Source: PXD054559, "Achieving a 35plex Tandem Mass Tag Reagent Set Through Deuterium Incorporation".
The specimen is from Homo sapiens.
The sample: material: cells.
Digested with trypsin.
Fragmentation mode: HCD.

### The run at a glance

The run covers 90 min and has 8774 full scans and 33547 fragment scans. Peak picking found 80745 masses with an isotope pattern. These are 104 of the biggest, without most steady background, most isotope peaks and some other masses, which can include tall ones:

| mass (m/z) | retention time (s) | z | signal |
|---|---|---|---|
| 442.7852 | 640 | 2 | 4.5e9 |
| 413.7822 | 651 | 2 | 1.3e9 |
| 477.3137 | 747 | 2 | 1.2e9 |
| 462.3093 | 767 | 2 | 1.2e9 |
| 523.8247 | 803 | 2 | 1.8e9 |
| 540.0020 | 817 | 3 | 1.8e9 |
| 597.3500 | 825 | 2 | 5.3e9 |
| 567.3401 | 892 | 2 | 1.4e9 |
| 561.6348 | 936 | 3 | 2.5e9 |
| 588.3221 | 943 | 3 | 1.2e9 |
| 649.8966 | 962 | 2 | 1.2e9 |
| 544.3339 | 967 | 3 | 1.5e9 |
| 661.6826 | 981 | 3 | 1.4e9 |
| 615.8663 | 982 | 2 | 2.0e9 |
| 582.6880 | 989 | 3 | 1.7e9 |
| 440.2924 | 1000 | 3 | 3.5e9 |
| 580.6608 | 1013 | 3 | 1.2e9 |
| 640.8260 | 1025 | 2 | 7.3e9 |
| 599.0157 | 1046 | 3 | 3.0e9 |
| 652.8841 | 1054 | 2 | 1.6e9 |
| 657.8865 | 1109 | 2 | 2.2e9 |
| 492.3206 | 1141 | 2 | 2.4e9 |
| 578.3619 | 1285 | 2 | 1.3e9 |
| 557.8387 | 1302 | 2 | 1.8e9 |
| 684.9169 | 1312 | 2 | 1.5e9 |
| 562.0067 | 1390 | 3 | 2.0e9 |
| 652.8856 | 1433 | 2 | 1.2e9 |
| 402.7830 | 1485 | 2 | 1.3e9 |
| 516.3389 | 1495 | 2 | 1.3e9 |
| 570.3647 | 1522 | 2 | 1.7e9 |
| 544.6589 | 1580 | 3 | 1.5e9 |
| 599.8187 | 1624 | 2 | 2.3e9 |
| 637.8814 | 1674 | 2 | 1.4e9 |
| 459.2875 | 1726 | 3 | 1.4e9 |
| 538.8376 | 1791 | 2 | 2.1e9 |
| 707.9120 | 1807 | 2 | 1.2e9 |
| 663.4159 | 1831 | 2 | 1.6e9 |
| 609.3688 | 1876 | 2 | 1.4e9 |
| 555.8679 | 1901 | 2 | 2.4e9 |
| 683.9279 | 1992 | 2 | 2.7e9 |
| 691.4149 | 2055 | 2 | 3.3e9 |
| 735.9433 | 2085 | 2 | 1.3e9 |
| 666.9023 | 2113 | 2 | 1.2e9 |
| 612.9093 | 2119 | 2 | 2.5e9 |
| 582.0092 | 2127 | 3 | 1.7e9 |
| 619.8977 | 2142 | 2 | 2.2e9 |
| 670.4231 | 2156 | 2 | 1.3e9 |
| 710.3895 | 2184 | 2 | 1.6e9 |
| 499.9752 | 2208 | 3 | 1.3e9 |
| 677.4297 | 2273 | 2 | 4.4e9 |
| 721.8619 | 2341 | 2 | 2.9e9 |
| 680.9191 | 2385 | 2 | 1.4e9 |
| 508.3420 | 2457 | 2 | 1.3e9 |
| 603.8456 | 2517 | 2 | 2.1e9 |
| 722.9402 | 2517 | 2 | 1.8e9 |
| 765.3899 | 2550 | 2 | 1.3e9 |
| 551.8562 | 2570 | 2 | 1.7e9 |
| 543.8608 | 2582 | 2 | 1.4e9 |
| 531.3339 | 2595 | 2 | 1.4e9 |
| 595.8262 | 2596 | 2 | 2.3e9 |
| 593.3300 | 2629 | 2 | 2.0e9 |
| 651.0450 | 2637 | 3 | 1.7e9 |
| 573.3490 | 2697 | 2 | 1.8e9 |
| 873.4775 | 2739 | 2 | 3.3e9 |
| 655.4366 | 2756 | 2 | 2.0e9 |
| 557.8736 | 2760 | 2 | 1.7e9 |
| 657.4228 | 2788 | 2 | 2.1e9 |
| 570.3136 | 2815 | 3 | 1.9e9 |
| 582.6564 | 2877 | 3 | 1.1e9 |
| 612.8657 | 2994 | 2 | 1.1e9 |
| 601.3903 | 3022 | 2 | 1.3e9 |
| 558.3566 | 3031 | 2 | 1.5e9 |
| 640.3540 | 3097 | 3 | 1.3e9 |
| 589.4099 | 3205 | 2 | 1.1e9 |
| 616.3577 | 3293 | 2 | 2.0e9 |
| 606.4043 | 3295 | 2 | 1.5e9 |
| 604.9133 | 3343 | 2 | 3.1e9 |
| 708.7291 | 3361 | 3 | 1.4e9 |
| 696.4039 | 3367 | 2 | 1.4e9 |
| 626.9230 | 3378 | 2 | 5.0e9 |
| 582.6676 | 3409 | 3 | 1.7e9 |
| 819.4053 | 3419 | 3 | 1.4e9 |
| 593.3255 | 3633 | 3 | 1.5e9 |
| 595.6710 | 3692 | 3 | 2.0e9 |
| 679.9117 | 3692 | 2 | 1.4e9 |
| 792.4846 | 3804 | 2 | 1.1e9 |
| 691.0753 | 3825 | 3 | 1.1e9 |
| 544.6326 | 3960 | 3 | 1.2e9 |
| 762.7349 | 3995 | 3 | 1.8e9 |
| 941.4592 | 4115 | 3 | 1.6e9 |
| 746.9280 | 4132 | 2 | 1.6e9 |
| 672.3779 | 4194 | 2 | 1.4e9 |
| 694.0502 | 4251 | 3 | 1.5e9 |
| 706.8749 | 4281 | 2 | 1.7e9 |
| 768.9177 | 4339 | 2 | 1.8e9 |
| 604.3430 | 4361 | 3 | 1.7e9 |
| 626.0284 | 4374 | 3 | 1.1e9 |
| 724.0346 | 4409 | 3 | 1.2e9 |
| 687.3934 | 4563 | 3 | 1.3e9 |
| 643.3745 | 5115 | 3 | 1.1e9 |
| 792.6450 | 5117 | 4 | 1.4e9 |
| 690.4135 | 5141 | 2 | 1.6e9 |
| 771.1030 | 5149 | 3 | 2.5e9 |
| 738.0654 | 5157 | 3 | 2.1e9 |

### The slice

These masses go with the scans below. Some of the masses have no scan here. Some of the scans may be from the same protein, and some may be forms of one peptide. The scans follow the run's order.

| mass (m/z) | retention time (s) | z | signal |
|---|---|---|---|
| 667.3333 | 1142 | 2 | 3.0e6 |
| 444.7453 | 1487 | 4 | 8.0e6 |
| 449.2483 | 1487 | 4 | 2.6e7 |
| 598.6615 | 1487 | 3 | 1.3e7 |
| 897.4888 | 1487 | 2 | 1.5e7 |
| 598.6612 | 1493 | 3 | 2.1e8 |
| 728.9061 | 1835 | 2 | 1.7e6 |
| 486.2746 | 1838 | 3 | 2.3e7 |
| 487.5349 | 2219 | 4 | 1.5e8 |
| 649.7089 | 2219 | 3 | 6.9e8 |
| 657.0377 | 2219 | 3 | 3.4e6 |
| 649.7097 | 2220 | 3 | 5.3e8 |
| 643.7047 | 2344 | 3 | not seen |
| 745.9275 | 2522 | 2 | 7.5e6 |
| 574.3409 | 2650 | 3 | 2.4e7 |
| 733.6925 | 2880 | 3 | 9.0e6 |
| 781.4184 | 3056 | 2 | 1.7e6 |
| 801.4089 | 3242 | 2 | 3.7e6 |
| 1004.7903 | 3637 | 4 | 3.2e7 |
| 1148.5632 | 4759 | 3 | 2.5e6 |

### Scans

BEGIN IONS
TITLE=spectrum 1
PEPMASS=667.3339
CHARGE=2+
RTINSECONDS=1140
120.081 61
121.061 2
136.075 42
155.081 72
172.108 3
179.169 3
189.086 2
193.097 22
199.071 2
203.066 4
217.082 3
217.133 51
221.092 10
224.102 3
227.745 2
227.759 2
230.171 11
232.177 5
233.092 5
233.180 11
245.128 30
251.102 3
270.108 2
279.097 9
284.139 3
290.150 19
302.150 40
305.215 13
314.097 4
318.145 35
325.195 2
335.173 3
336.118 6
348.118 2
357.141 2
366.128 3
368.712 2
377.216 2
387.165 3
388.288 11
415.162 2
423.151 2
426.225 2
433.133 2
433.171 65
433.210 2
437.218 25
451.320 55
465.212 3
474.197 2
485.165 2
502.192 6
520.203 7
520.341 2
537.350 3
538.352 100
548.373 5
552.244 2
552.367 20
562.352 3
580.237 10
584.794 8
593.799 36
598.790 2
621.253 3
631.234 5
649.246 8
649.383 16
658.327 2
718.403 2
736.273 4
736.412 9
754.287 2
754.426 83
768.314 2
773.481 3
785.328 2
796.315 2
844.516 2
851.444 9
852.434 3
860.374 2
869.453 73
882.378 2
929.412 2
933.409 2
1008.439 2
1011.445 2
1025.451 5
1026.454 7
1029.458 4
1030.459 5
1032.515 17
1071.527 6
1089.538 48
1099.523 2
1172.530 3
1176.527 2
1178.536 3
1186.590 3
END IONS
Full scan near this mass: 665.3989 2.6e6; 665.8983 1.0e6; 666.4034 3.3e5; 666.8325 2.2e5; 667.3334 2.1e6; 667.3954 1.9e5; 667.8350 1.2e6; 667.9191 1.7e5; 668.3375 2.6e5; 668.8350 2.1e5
Interpretation: FPGYDSESK[+304.2071] - 0.99
Protein: Large ribosomal subunit protein uL18 (RPL5, P46777)
Peak labels: 120.081 (immonium F), 136.075 (immonium Y), 155.081 (internal PG), 189.086 (internal SE-CO), 193.097 (internal GY-CO), 199.071 (internal SE-H2O), 203.066 (internal DS), 217.082 (internal SE), 217.133 (a2), 221.092 (internal GY), 245.128 (b2), 251.102 (internal YD-CO), 279.097 (internal YD), 284.139 (b3-H2O), 302.150 (b3), 305.215 (cleaved tag), 318.145 (internal PGY), 336.118 (internal GYD), 348.118 (internal YDS-H2O), 366.128 (internal YDS), 368.712 (y4-H2O²⁺), 423.151 (internal GYDS), 426.225 (y5-H2O²⁺), 433.171 (internal PGYD), 437.218 (a4), 451.320 (y1), 465.212 (b4), 520.203 (internal PGYDS), 520.341 (y2-H2O), 538.352 (y2), 552.244 (a5), 580.237 (b5), 584.794 (y8-H2O²⁺), 593.799 (y8²⁺), 649.246 (internal PGYDSE), 649.383 (y3-H2O), 658.327 (parent-H2O²⁺), 736.412 (y4-H2O), 754.426 (y4), 768.314 (a7), 796.315 (b7), 851.444 (y5-H2O), 852.434 (y5-NH3), 869.453 (y5), 1032.515 (y6), 1071.527 (y7-H2O), 1089.538 (y7), 1186.590 (y8)

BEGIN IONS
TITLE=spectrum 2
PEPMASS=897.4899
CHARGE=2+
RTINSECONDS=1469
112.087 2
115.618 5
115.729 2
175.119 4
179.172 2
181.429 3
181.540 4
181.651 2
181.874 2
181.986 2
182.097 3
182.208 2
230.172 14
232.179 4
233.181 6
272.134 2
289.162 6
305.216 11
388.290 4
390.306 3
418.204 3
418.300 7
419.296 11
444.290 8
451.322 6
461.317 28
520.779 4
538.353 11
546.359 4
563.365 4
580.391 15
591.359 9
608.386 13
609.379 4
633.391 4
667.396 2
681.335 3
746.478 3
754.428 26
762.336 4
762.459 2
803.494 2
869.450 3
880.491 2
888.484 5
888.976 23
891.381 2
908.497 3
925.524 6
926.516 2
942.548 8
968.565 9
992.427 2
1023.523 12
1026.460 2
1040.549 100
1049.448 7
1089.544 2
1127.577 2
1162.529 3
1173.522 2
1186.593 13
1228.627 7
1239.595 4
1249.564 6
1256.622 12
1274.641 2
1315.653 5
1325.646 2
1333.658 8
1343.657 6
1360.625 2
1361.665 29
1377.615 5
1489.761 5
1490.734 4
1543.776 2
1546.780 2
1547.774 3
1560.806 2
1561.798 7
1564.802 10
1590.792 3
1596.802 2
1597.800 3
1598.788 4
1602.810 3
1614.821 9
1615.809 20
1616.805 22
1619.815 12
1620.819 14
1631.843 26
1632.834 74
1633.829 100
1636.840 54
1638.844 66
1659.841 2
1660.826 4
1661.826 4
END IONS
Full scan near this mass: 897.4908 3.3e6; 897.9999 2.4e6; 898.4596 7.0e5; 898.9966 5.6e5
Against scan 1, this peptide measures about 460.31 Da heavier. Shared peaks include that scan's y1, y2, y4, y5, y7 and y8. Shifted by that mass: that scan's b3 to 762.459 (b4 here), b4 to 925.524 (b5 here), b5 to 1040.549 (b6 here), b7 to 1256.622 (b8 here).
Interpretation: [+304.2071]-RFPGYDSESK[+304.2071] - 0.99
Protein: Large ribosomal subunit protein uL18 (RPL5, P46777)
Peak labels: 112.087 (immonium R-NH3), 305.216 (cleaved tag), 451.322 (y1), 461.317 (b1), 520.779 (b6²⁺), 538.353 (y2), 580.391 (a2), 591.359 (b2-NH3), 608.386 (b2), 667.396 (y3), 754.428 (y4), 762.459 (b4), 869.450 (y5), 888.484 (parent-H2O²⁺), 888.976 (parent-NH3²⁺), 908.497 (b5-NH3), 925.524 (b5), 1023.523 (b6-NH3), 1040.549 (b6), 1089.544 (y7), 1127.577 (b7), 1186.593 (y8), 1228.627 (a8), 1239.595 (b8-NH3), 1256.622 (b8), 1315.653 (y9-H2O), 1325.646 (b9-H2O), 1333.658 (y9), 1343.657 (b9)

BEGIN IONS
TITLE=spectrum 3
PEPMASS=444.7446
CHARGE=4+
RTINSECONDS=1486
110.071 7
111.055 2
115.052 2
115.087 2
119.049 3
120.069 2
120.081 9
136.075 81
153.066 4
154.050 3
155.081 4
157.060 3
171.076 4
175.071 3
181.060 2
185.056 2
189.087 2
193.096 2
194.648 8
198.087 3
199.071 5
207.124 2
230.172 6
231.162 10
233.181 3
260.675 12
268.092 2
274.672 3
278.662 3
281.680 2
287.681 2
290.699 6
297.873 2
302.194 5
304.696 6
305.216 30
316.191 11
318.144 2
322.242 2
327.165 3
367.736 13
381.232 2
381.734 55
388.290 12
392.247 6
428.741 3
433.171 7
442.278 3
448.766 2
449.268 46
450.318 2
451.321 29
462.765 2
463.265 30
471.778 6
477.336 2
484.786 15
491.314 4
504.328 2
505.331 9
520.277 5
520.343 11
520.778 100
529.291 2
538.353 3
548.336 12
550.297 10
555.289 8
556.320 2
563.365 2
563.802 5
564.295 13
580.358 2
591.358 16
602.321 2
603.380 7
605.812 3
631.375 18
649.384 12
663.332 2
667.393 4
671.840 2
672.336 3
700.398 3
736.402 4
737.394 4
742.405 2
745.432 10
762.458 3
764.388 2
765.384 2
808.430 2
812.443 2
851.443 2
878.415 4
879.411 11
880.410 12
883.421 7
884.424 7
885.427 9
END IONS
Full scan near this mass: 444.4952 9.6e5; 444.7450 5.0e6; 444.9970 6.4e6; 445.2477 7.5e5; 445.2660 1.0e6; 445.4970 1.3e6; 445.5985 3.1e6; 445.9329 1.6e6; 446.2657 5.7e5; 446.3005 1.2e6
Compared with scan 2, the neutral mass is about 18.02 Da lighter. Shared peaks include scan 2's b4, b6²⁺ and y1. Shifted by that mass: that scan's y2 to 520.343, y3 to 649.384, y5 to 851.443.
Interpretation: [+304.2071]-RFPGYDSES[-18.0106]K[+304.2071] - 0.55 or [+304.2071]-RFPGYDSE[-18.0106]SK[+304.2071] - 0.15 or [+304.2071]-RFPGYDS[-18.0106]ESK[+304.2071] - 0.15
Protein: Large ribosomal subunit protein uL18 (RPL5, P46777)
Peak labels for the first candidate: 120.081 (immonium F), 136.075 (immonium Y), 155.081 (internal PG), 171.076 (internal ES[-18.0106]-CO), 181.060 (internal ES[-18.0106]-H2O), 199.071 (internal ES[-18.0106]), 231.162 (b1²⁺), 260.675 (y2²⁺), 304.696 (b2²⁺), 305.216 (cleaved tag), 316.191 (y3-H2O²⁺), 318.144 (internal PGY), 381.734 (b4²⁺), 433.171 (internal PGYD), 451.321 (y1), 463.265 (b5²⁺), 520.343 (y2), 520.778 (b6²⁺), 555.289 (b7-H2O²⁺), 564.295 (b7²⁺), 591.358 (b2-NH3), 631.375 (y3-H2O), 649.384 (y3), 663.332 (b9²⁺), 745.432 (b4-NH3), 762.458 (b4), 851.443 (y5)

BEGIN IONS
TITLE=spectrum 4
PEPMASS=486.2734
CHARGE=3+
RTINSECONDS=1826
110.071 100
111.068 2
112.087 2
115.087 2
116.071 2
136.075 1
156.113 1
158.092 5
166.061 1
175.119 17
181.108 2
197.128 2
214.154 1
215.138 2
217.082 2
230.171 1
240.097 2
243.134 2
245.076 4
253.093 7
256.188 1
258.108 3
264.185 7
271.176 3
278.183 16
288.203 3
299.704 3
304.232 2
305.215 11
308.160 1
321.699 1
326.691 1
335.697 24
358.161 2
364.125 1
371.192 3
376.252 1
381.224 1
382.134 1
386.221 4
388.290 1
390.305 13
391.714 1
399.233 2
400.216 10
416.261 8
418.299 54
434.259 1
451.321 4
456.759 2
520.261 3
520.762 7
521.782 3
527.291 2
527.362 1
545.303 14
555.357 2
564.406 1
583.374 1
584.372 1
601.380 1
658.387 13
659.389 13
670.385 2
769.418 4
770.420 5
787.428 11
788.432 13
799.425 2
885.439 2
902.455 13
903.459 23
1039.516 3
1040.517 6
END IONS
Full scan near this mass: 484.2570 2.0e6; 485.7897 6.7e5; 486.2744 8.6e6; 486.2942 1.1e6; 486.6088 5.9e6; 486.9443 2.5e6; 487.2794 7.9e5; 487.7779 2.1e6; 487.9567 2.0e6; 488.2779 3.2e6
Interpretation: [+304.2071]-LHDELEQIR - 0.99
Protein: Progesterone-induced-blocking factor 1 (PIBF1, Q8WXW3)
Peak labels: 110.071 (immonium H), 112.087 (immonium R-NH3), 158.092 (y1-NH3), 175.119 (y1), 215.138 (internal EL-CO), 217.082 (internal DE-CO), 240.097 (internal EQ-H2O), 243.134 (internal EL), 245.076 (internal DE), 253.093 (internal HD), 258.108 (internal EQ), 271.176 (y2-NH3), 278.183 (b2²⁺), 288.203 (y2), 305.215 (cleaved tag), 326.691 (b3-H2O²⁺), 335.697 (b3²⁺), 358.161 (internal DEL), 364.125 (internal HDE-H2O), 371.192 (internal LEQ), 382.134 (internal HDE), 390.305 (a1), 399.233 (y3-NH3), 400.216 (b4²⁺), 416.261 (y3), 418.299 (b1), 456.759 (b5²⁺), 520.261 (y8²⁺), 527.291 (y4-H2O), 527.362 (a2), 545.303 (y4), 555.357 (b2), 658.387 (y5), 670.385 (b3), 769.418 (y6-H2O), 787.428 (y6), 799.425 (b4), 902.455 (y7), 1039.516 (y8)

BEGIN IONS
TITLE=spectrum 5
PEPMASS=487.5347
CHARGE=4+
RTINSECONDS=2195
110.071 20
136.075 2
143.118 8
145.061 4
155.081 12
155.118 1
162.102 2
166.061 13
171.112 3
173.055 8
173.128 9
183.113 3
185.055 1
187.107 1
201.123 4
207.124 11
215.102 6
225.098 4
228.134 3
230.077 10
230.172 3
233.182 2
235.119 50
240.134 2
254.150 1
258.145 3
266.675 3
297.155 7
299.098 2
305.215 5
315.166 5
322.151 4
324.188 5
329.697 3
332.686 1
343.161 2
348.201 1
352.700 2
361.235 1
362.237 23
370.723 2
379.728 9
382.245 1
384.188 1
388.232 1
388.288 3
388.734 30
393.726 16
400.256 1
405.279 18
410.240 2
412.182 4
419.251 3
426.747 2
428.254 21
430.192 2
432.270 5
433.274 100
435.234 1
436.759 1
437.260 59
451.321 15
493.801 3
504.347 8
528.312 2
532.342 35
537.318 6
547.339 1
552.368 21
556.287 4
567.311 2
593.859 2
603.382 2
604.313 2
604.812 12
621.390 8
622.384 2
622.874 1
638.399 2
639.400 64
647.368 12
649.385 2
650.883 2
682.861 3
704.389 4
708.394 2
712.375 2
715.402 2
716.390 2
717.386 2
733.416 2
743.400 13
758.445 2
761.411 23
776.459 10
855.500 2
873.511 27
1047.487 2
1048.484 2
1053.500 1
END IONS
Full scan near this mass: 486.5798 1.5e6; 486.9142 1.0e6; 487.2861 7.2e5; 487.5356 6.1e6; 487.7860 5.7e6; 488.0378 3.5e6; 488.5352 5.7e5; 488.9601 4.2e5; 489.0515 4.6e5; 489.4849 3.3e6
Interpretation: [+304.2071]-GAVDGGLSIPHSTK[+304.2071] - 0.99
Protein: Large ribosomal subunit protein uL18 (RPL5, P46777)
Peak labels: 110.071 (immonium H), 143.118 (internal AV-CO), 145.061 (internal DG-CO), 171.112 (internal AV), 173.055 (internal DG), 173.128 (internal LS-CO), 183.113 (internal LS-H2O), 187.107 (internal VD-CO), 201.123 (internal LS), 207.124 (internal PH-CO), 215.102 (internal VD), 225.098 (internal HS), 228.134 (internal GGL), 230.077 (internal DGG), 235.119 (internal PH), 240.134 (internal GLS-H2O), 258.145 (internal GLS), 305.215 (cleaved tag), 315.166 (internal GGLS), 322.151 (internal PHS), 343.161 (internal AVDG), 348.201 (internal IPH), 362.237 (b1), 379.728 (y4-H2O²⁺), 388.734 (y4²⁺), 405.279 (a2), 428.254 (y5-H2O²⁺), 433.274 (b2), 435.234 (internal SIPH), 437.260 (y5²⁺), 451.321 (y1), 493.801 (y6²⁺), 504.347 (a3), 528.312 (y7-H2O²⁺), 532.342 (b3), 537.318 (y7²⁺), 552.368 (y2), 593.859 (y8²⁺), 621.390 (y3-H2O), 639.400 (y3), 647.368 (b4), 650.883 (y10²⁺), 704.389 (b5), 708.394 (y11²⁺), 733.416 (a6), 743.400 (b6-H2O), 758.445 (y4-H2O), 761.411 (b6), 776.459 (y4), 855.500 (y5-H2O), 873.511 (y5)

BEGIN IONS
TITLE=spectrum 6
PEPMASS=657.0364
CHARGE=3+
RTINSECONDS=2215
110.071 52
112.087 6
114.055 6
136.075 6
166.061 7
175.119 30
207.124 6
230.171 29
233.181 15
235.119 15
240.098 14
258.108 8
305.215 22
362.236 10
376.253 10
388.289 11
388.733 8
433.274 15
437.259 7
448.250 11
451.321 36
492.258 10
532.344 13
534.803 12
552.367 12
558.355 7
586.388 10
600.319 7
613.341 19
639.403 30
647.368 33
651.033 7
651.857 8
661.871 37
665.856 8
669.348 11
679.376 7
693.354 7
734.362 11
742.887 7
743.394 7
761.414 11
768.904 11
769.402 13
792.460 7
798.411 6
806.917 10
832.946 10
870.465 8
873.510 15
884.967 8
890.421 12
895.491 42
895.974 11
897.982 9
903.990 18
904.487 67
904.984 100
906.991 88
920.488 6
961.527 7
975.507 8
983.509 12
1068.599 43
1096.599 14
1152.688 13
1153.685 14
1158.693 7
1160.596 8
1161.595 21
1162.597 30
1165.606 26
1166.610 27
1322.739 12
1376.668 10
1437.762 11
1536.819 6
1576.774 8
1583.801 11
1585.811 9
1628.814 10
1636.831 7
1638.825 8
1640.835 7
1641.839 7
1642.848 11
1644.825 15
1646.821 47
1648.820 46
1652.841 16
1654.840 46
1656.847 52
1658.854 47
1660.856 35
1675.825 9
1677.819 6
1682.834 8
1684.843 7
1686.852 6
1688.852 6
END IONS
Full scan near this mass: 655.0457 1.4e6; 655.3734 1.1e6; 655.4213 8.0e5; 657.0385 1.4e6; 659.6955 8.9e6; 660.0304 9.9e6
Interpretation: no reliable match

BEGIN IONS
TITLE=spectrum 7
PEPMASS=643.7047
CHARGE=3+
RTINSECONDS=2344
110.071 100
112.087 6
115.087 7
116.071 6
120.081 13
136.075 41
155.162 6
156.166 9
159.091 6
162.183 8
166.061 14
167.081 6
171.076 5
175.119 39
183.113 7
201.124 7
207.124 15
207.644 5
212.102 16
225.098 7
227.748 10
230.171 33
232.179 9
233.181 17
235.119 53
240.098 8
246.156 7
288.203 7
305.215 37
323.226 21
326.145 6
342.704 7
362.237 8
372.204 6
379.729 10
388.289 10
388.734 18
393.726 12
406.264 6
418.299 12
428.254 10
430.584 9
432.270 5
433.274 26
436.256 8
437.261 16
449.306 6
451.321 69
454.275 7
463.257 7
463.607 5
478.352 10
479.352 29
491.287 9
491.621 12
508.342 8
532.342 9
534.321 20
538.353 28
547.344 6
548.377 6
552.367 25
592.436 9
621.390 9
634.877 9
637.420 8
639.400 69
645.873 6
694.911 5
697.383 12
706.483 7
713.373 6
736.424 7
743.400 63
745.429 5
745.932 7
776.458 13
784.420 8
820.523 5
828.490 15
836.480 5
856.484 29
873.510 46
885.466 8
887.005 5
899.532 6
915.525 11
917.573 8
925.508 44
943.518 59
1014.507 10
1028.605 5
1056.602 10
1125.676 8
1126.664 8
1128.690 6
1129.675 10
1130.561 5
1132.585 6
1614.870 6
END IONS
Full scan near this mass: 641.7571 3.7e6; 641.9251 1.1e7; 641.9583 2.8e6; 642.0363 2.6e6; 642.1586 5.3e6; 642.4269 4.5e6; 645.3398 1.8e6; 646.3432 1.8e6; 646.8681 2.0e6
Relative to scan 5, this peptide measures about 18.02 Da lighter. Recurring here: scan 5's b3, y1, y2, y3, y4, y4²⁺, y5 and y5²⁺. Moved by the same mass: scan 5's b6 to 743.400.
Interpretation: [+304.2071]-GAVD[-18.0106]GGLSIPHSTK[+304.2071] - 0.85
Protein: Large ribosomal subunit protein uL18 (RPL5, P46777)
Peak labels: 110.071 (immonium H), 183.113 (internal LS-H2O), 201.124 (internal LS), 207.124 (internal PH-CO), 225.098 (internal HS), 235.119 (internal PH), 305.215 (cleaved tag), 326.145 (internal HST), 362.237 (b1), 379.729 (y4-H2O²⁺), 388.734 (y4²⁺), 428.254 (y5-H2O²⁺), 433.274 (b2), 437.261 (y5²⁺), 451.321 (y1), 532.342 (b3), 552.367 (y2), 621.390 (y3-H2O), 639.400 (y3), 743.400 (b6), 776.458 (y4), 828.490 (a7), 856.484 (b7), 873.510 (y5), 915.525 (a8), 925.508 (b8-H2O), 943.518 (b8), 1028.605 (a9), 1056.602 (b9)

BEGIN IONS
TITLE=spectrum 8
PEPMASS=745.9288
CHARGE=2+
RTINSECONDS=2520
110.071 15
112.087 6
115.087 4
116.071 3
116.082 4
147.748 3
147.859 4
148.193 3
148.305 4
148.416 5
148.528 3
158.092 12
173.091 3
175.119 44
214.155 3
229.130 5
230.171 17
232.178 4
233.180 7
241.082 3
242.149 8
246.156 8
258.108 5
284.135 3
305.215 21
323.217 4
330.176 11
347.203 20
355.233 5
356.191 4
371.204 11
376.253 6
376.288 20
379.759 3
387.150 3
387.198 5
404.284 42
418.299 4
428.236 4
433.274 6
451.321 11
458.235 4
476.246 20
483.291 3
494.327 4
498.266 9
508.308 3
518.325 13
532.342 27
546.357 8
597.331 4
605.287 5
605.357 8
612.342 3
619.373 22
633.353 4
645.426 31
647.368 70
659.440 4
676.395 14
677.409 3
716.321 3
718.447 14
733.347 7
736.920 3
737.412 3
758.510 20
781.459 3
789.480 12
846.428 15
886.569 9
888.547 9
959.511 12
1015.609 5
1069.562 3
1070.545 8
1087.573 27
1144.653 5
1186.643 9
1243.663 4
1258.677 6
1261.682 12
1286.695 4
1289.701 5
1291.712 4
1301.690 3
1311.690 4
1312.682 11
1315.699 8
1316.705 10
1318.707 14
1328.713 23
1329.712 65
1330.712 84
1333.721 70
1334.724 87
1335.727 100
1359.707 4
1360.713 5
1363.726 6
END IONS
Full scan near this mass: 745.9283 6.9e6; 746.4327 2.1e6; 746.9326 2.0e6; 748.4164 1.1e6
Interpretation: [+304.2071]-VQLLQEETAR - 0.99
Protein: Progesterone-induced-blocking factor 1 (PIBF1, Q8WXW3)
Peak labels: 112.087 (immonium R-NH3), 158.092 (y1-NH3), 175.119 (y1), 229.130 (y2-NH3), 246.156 (y2), 305.215 (cleaved tag), 330.176 (y3-NH3), 347.203 (y3), 355.233 (internal QLL), 376.288 (a1), 387.150 (internal QEE), 404.284 (b1), 458.235 (y4-H2O), 476.246 (y4), 483.291 (internal QLLQ), 532.342 (b2), 605.287 (y5), 645.426 (b3), 716.321 (y6-NH3), 733.347 (y6), 736.920 (parent-H2O²⁺), 737.412 (parent-NH3²⁺), 758.510 (b4), 846.428 (y7), 886.569 (b5), 959.511 (y8), 1015.609 (b6), 1069.562 (y9-H2O), 1070.545 (y9-NH3), 1087.573 (y9), 1144.653 (b7)

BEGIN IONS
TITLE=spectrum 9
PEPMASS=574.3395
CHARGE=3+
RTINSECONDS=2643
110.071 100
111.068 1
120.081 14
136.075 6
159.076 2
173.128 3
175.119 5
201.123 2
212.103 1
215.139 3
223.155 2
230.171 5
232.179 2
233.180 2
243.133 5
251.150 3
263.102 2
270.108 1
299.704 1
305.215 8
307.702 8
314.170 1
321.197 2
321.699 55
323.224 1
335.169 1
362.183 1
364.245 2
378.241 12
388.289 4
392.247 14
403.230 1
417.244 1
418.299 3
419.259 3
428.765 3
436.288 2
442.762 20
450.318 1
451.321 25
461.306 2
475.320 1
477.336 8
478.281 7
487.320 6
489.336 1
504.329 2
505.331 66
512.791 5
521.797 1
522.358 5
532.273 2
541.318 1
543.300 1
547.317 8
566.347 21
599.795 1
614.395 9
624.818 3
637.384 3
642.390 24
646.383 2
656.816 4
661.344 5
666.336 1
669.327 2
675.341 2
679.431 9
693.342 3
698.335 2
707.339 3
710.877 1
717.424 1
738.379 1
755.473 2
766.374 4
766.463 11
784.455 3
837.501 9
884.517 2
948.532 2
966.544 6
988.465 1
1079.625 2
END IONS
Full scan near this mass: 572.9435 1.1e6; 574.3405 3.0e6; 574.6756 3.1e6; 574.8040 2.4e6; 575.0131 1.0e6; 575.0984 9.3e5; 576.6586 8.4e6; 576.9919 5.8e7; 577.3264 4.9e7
Interpretation: [+304.2071]-SLHLEASLDK[+304.2071] - 0.99
Protein: Beta-arrestin-2 (ARRB2, P32121)
Peak labels: 110.071 (immonium H), 159.076 (internal AS), 173.128 (internal SL-CO), 201.123 (internal SL), 215.139 (internal LE-CO), 223.155 (internal LH-CO), 243.133 (internal LE), 251.150 (internal LH), 305.215 (cleaved tag), 314.170 (internal LEA), 321.699 (b3²⁺), 378.241 (b4²⁺), 392.247 (b1), 442.762 (b5²⁺), 451.321 (y1), 477.336 (a2), 478.281 (b6²⁺), 487.320 (b2-H2O), 505.331 (b2), 512.791 (b7-H2O²⁺), 521.797 (b7²⁺), 566.347 (y2), 614.395 (a3), 642.390 (b3), 679.431 (y3), 755.473 (b4), 766.463 (y4), 837.501 (y5), 884.517 (b5), 948.532 (y6-H2O), 966.544 (y6), 1079.625 (y7)

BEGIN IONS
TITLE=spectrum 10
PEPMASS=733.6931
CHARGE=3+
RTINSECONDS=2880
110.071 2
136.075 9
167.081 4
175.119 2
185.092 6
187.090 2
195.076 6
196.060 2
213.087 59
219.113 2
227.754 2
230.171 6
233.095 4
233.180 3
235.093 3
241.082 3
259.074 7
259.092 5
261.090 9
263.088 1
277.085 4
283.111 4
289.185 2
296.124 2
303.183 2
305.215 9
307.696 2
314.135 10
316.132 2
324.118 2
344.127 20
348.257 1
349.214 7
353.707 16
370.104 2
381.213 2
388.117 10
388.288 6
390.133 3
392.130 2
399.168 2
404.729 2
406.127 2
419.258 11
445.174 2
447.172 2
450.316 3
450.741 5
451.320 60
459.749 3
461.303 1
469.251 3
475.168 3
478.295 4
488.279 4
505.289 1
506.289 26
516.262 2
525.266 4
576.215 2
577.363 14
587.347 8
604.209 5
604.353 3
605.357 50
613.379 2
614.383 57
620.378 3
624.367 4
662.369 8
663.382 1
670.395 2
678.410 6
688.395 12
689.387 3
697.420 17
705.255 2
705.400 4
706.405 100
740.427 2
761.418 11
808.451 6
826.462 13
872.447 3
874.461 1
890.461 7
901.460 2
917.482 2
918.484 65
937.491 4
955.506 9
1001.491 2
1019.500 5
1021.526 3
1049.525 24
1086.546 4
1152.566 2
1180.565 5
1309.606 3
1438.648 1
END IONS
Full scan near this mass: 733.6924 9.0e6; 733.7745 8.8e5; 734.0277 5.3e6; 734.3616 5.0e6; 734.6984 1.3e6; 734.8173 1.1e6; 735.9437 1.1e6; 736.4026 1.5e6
Interpretation: [+304.2071]-NSVTPDMMEEM[+15.9949]YK[+304.2071] - 0.99
Protein: Large ribosomal subunit protein uL18 (RPL5, P46777)
Peak labels: 136.075 (immonium Y), 185.092 (internal PD-CO), 213.087 (internal PD), 233.095 (internal ME-CO), 235.093 (internal MM-CO), 241.082 (internal EE-H2O), 259.074 (internal EM[+15.9949]-H2O), 259.092 (internal EE), 261.090 (internal ME), 263.088 (internal MM), 277.085 (internal EM[+15.9949]), 296.124 (internal TPD-H2O), 305.215 (cleaved tag), 307.696 (y2²⁺), 314.135 (internal TPD), 344.127 (internal PDM), 349.214 (y3-CH4SO²⁺), 381.213 (y3²⁺), 388.117 (internal EEM[+15.9949]-H2O), 390.133 (internal MEE), 392.130 (internal MME), 406.127 (internal EEM[+15.9949]), 419.258 (b1), 445.174 (internal TPDM), 451.320 (y1), 475.168 (internal PDMM), 478.295 (a2), 488.279 (b2-H2O), 506.289 (b2), 577.363 (a3), 587.347 (b3-H2O), 604.209 (internal PDMME), 605.357 (b3), 614.383 (y2), 678.410 (a4), 688.395 (b4-H2O), 697.420 (y3-CH4SO), 706.405 (b4), 761.418 (y3), 826.462 (y4-CH4SO), 872.447 (y4-H2O), 890.461 (y4), 901.460 (b6-NH3), 918.484 (b6), 955.506 (y5-CH4SO), 1001.491 (y5-H2O), 1019.500 (y5), 1021.526 (a7), 1049.525 (b7), 1086.546 (y6-CH4SO), 1152.566 (a8), 1180.565 (b8), 1309.606 (b9), 1438.648 (b10)

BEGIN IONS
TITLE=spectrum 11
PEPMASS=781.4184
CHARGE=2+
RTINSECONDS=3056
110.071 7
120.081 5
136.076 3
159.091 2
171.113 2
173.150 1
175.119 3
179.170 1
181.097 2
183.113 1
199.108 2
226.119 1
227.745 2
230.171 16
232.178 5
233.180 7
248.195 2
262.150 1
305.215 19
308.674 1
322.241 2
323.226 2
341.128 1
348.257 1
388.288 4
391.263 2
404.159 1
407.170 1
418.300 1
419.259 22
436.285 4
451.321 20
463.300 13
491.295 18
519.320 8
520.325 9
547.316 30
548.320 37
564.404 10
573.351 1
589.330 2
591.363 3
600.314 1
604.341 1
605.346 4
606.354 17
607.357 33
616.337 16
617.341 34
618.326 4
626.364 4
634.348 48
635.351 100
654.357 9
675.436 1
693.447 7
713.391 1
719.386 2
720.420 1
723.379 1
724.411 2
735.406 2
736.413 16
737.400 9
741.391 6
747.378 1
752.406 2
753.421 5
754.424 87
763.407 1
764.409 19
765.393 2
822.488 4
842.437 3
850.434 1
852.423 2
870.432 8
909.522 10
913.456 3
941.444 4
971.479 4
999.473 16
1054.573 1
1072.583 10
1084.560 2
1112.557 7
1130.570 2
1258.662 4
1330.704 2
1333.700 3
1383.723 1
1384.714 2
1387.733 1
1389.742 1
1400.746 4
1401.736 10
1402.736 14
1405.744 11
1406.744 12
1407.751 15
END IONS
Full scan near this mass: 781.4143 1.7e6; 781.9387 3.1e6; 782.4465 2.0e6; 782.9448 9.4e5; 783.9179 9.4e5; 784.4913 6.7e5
Interpretation: no peptide assigned

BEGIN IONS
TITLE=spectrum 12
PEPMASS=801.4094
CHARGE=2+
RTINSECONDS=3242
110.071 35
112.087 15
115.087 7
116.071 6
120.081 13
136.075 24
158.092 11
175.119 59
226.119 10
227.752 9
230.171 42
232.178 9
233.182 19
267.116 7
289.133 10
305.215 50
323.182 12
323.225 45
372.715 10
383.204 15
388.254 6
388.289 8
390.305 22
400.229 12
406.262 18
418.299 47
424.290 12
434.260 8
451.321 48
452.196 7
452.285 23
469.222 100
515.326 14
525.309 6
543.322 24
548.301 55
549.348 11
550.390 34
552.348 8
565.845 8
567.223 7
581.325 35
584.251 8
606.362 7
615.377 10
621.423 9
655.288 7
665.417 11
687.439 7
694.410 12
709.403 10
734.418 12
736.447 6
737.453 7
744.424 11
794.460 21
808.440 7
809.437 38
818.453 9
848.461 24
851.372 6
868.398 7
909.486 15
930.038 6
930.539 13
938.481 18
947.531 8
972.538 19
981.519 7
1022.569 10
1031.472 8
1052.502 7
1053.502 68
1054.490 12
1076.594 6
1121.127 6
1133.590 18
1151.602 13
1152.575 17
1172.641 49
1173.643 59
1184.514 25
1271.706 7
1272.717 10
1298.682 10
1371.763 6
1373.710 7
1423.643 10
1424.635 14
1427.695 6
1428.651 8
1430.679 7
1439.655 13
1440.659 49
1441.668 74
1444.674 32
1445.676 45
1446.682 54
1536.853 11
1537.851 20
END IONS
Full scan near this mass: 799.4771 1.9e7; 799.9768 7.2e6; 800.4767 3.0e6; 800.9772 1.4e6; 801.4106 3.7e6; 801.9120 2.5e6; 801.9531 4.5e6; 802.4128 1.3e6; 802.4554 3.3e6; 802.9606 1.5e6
Interpretation: [+304.2071]-IMGQNVADYMR - 0.99
Protein: Large ribosomal subunit protein uL18 (RPL5, P46777)
Peak labels: 112.087 (immonium R-NH3), 136.075 (immonium Y), 158.092 (y1-NH3), 175.119 (y1), 289.133 (y2-NH3), 305.215 (cleaved tag), 390.305 (a1), 418.299 (b1), 452.196 (y3-NH3), 469.222 (y3), 567.223 (y4-NH3), 584.251 (y4), 606.362 (b3), 655.288 (y5), 734.418 (b4), 848.461 (b5), 851.372 (y7-NH3), 868.398 (y7), 947.531 (b6), 1133.590 (b8), 1184.514 (y10), 1427.695 (b10)

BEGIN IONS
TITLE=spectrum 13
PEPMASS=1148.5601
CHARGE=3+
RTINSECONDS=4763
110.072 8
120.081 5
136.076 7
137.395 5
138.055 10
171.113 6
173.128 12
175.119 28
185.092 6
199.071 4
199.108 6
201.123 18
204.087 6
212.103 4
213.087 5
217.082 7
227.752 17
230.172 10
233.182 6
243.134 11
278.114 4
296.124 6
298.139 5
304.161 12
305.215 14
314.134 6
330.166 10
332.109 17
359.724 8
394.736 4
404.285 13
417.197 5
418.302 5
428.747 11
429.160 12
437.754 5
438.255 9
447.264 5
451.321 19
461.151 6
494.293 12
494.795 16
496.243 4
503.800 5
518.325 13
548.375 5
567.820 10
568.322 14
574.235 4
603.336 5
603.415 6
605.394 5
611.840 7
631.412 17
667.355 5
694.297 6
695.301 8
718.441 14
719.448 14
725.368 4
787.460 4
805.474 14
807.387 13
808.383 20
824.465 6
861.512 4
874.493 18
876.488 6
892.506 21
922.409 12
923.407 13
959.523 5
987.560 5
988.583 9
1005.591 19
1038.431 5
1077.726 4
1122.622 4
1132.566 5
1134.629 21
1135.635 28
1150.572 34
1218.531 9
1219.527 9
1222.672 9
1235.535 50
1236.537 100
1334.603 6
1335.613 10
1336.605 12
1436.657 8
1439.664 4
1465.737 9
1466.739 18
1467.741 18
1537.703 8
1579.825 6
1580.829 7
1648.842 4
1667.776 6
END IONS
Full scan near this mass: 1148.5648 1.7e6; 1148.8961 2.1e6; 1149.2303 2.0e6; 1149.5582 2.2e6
Interpretation: [+304.2071]-VNISSSLESEDISLETTVPTDDISSSEER - 0.99
Protein: Progesterone-induced-blocking factor 1 (PIBF1, Q8WXW3)
Peak labels: 175.119 (y1), 296.124 (internal PTD-H2O), 304.161 (y2), 305.215 (cleaved tag), 314.134 (internal PTD), 330.166 (internal SLE), 332.109 (internal SED), 404.285 (b1), 417.197 (internal SSLE), 429.160 (internal PTDD), 461.151 (internal ESED), 518.325 (b2), 603.415 (a3), 631.412 (b3), 694.297 (y6), 718.441 (b4), 787.460 (b5-H2O), 805.474 (b5), 807.387 (y7), 874.493 (b6-H2O), 892.506 (b6), 922.409 (y8), 923.407 (y8 isotope), 1005.591 (b7), 1134.629 (b8), 1135.635 (b8 isotope), 1235.535 (y11), 1334.603 (y12), 1465.737 (b11)

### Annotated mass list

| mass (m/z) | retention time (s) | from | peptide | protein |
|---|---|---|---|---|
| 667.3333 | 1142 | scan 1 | FPGYDSESK[+304.2071] | RPL5 |
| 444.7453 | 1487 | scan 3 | [+304.2071]-RFPGYDSES[-18.0106]K[+304.2071] (site uncertain) | RPL5 |
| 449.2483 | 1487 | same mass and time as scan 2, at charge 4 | [+304.2071]-RFPGYDSESK[+304.2071] | RPL5 |
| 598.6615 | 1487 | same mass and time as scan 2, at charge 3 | [+304.2071]-RFPGYDSESK[+304.2071] | RPL5 |
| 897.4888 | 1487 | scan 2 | [+304.2071]-RFPGYDSESK[+304.2071] | RPL5 |
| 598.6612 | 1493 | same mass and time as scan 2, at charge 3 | [+304.2071]-RFPGYDSESK[+304.2071] | RPL5 |
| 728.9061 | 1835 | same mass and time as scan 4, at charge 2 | [+304.2071]-LHDELEQIR | PIBF1 |
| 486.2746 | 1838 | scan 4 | [+304.2071]-LHDELEQIR | PIBF1 |
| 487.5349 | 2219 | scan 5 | [+304.2071]-GAVDGGLSIPHSTK[+304.2071] | RPL5 |
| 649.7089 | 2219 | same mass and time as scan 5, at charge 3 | [+304.2071]-GAVDGGLSIPHSTK[+304.2071] | RPL5 |
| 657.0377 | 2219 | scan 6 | unknown | - |
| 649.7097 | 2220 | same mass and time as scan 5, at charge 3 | [+304.2071]-GAVDGGLSIPHSTK[+304.2071] | RPL5 |
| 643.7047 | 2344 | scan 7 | [+304.2071]-GAVD[-18.0106]GGLSIPHSTK[+304.2071] | RPL5 |
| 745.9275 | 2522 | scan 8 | [+304.2071]-VQLLQEETAR | PIBF1 |
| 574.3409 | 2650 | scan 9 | [+304.2071]-SLHLEASLDK[+304.2071] | ARRB2 |
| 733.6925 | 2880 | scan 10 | [+304.2071]-NSVTPDMMEEM[+15.9949]YK[+304.2071] | RPL5 |
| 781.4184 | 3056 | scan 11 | unknown | - |
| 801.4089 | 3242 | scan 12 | [+304.2071]-IMGQNVADYMR | RPL5 |
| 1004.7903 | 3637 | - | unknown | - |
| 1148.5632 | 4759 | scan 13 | [+304.2071]-VNISSSLESEDISLETTVPTDDISSSEER | PIBF1 |

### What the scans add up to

- Scans 1, 2, 3, 5, 7, 10 and 12: 5 peptides of Large ribosomal subunit protein uL18 (RPL5, P46777). These scans cover residues 165-188, 199-209 and 229-241 of its 297 residues.
- Scans 4, 8 and 13: 3 peptides of Progesterone-induced-blocking factor 1 (PIBF1, Q8WXW3). These scans cover residues 12-40, 377-385 and 470-479 of its 757 residues.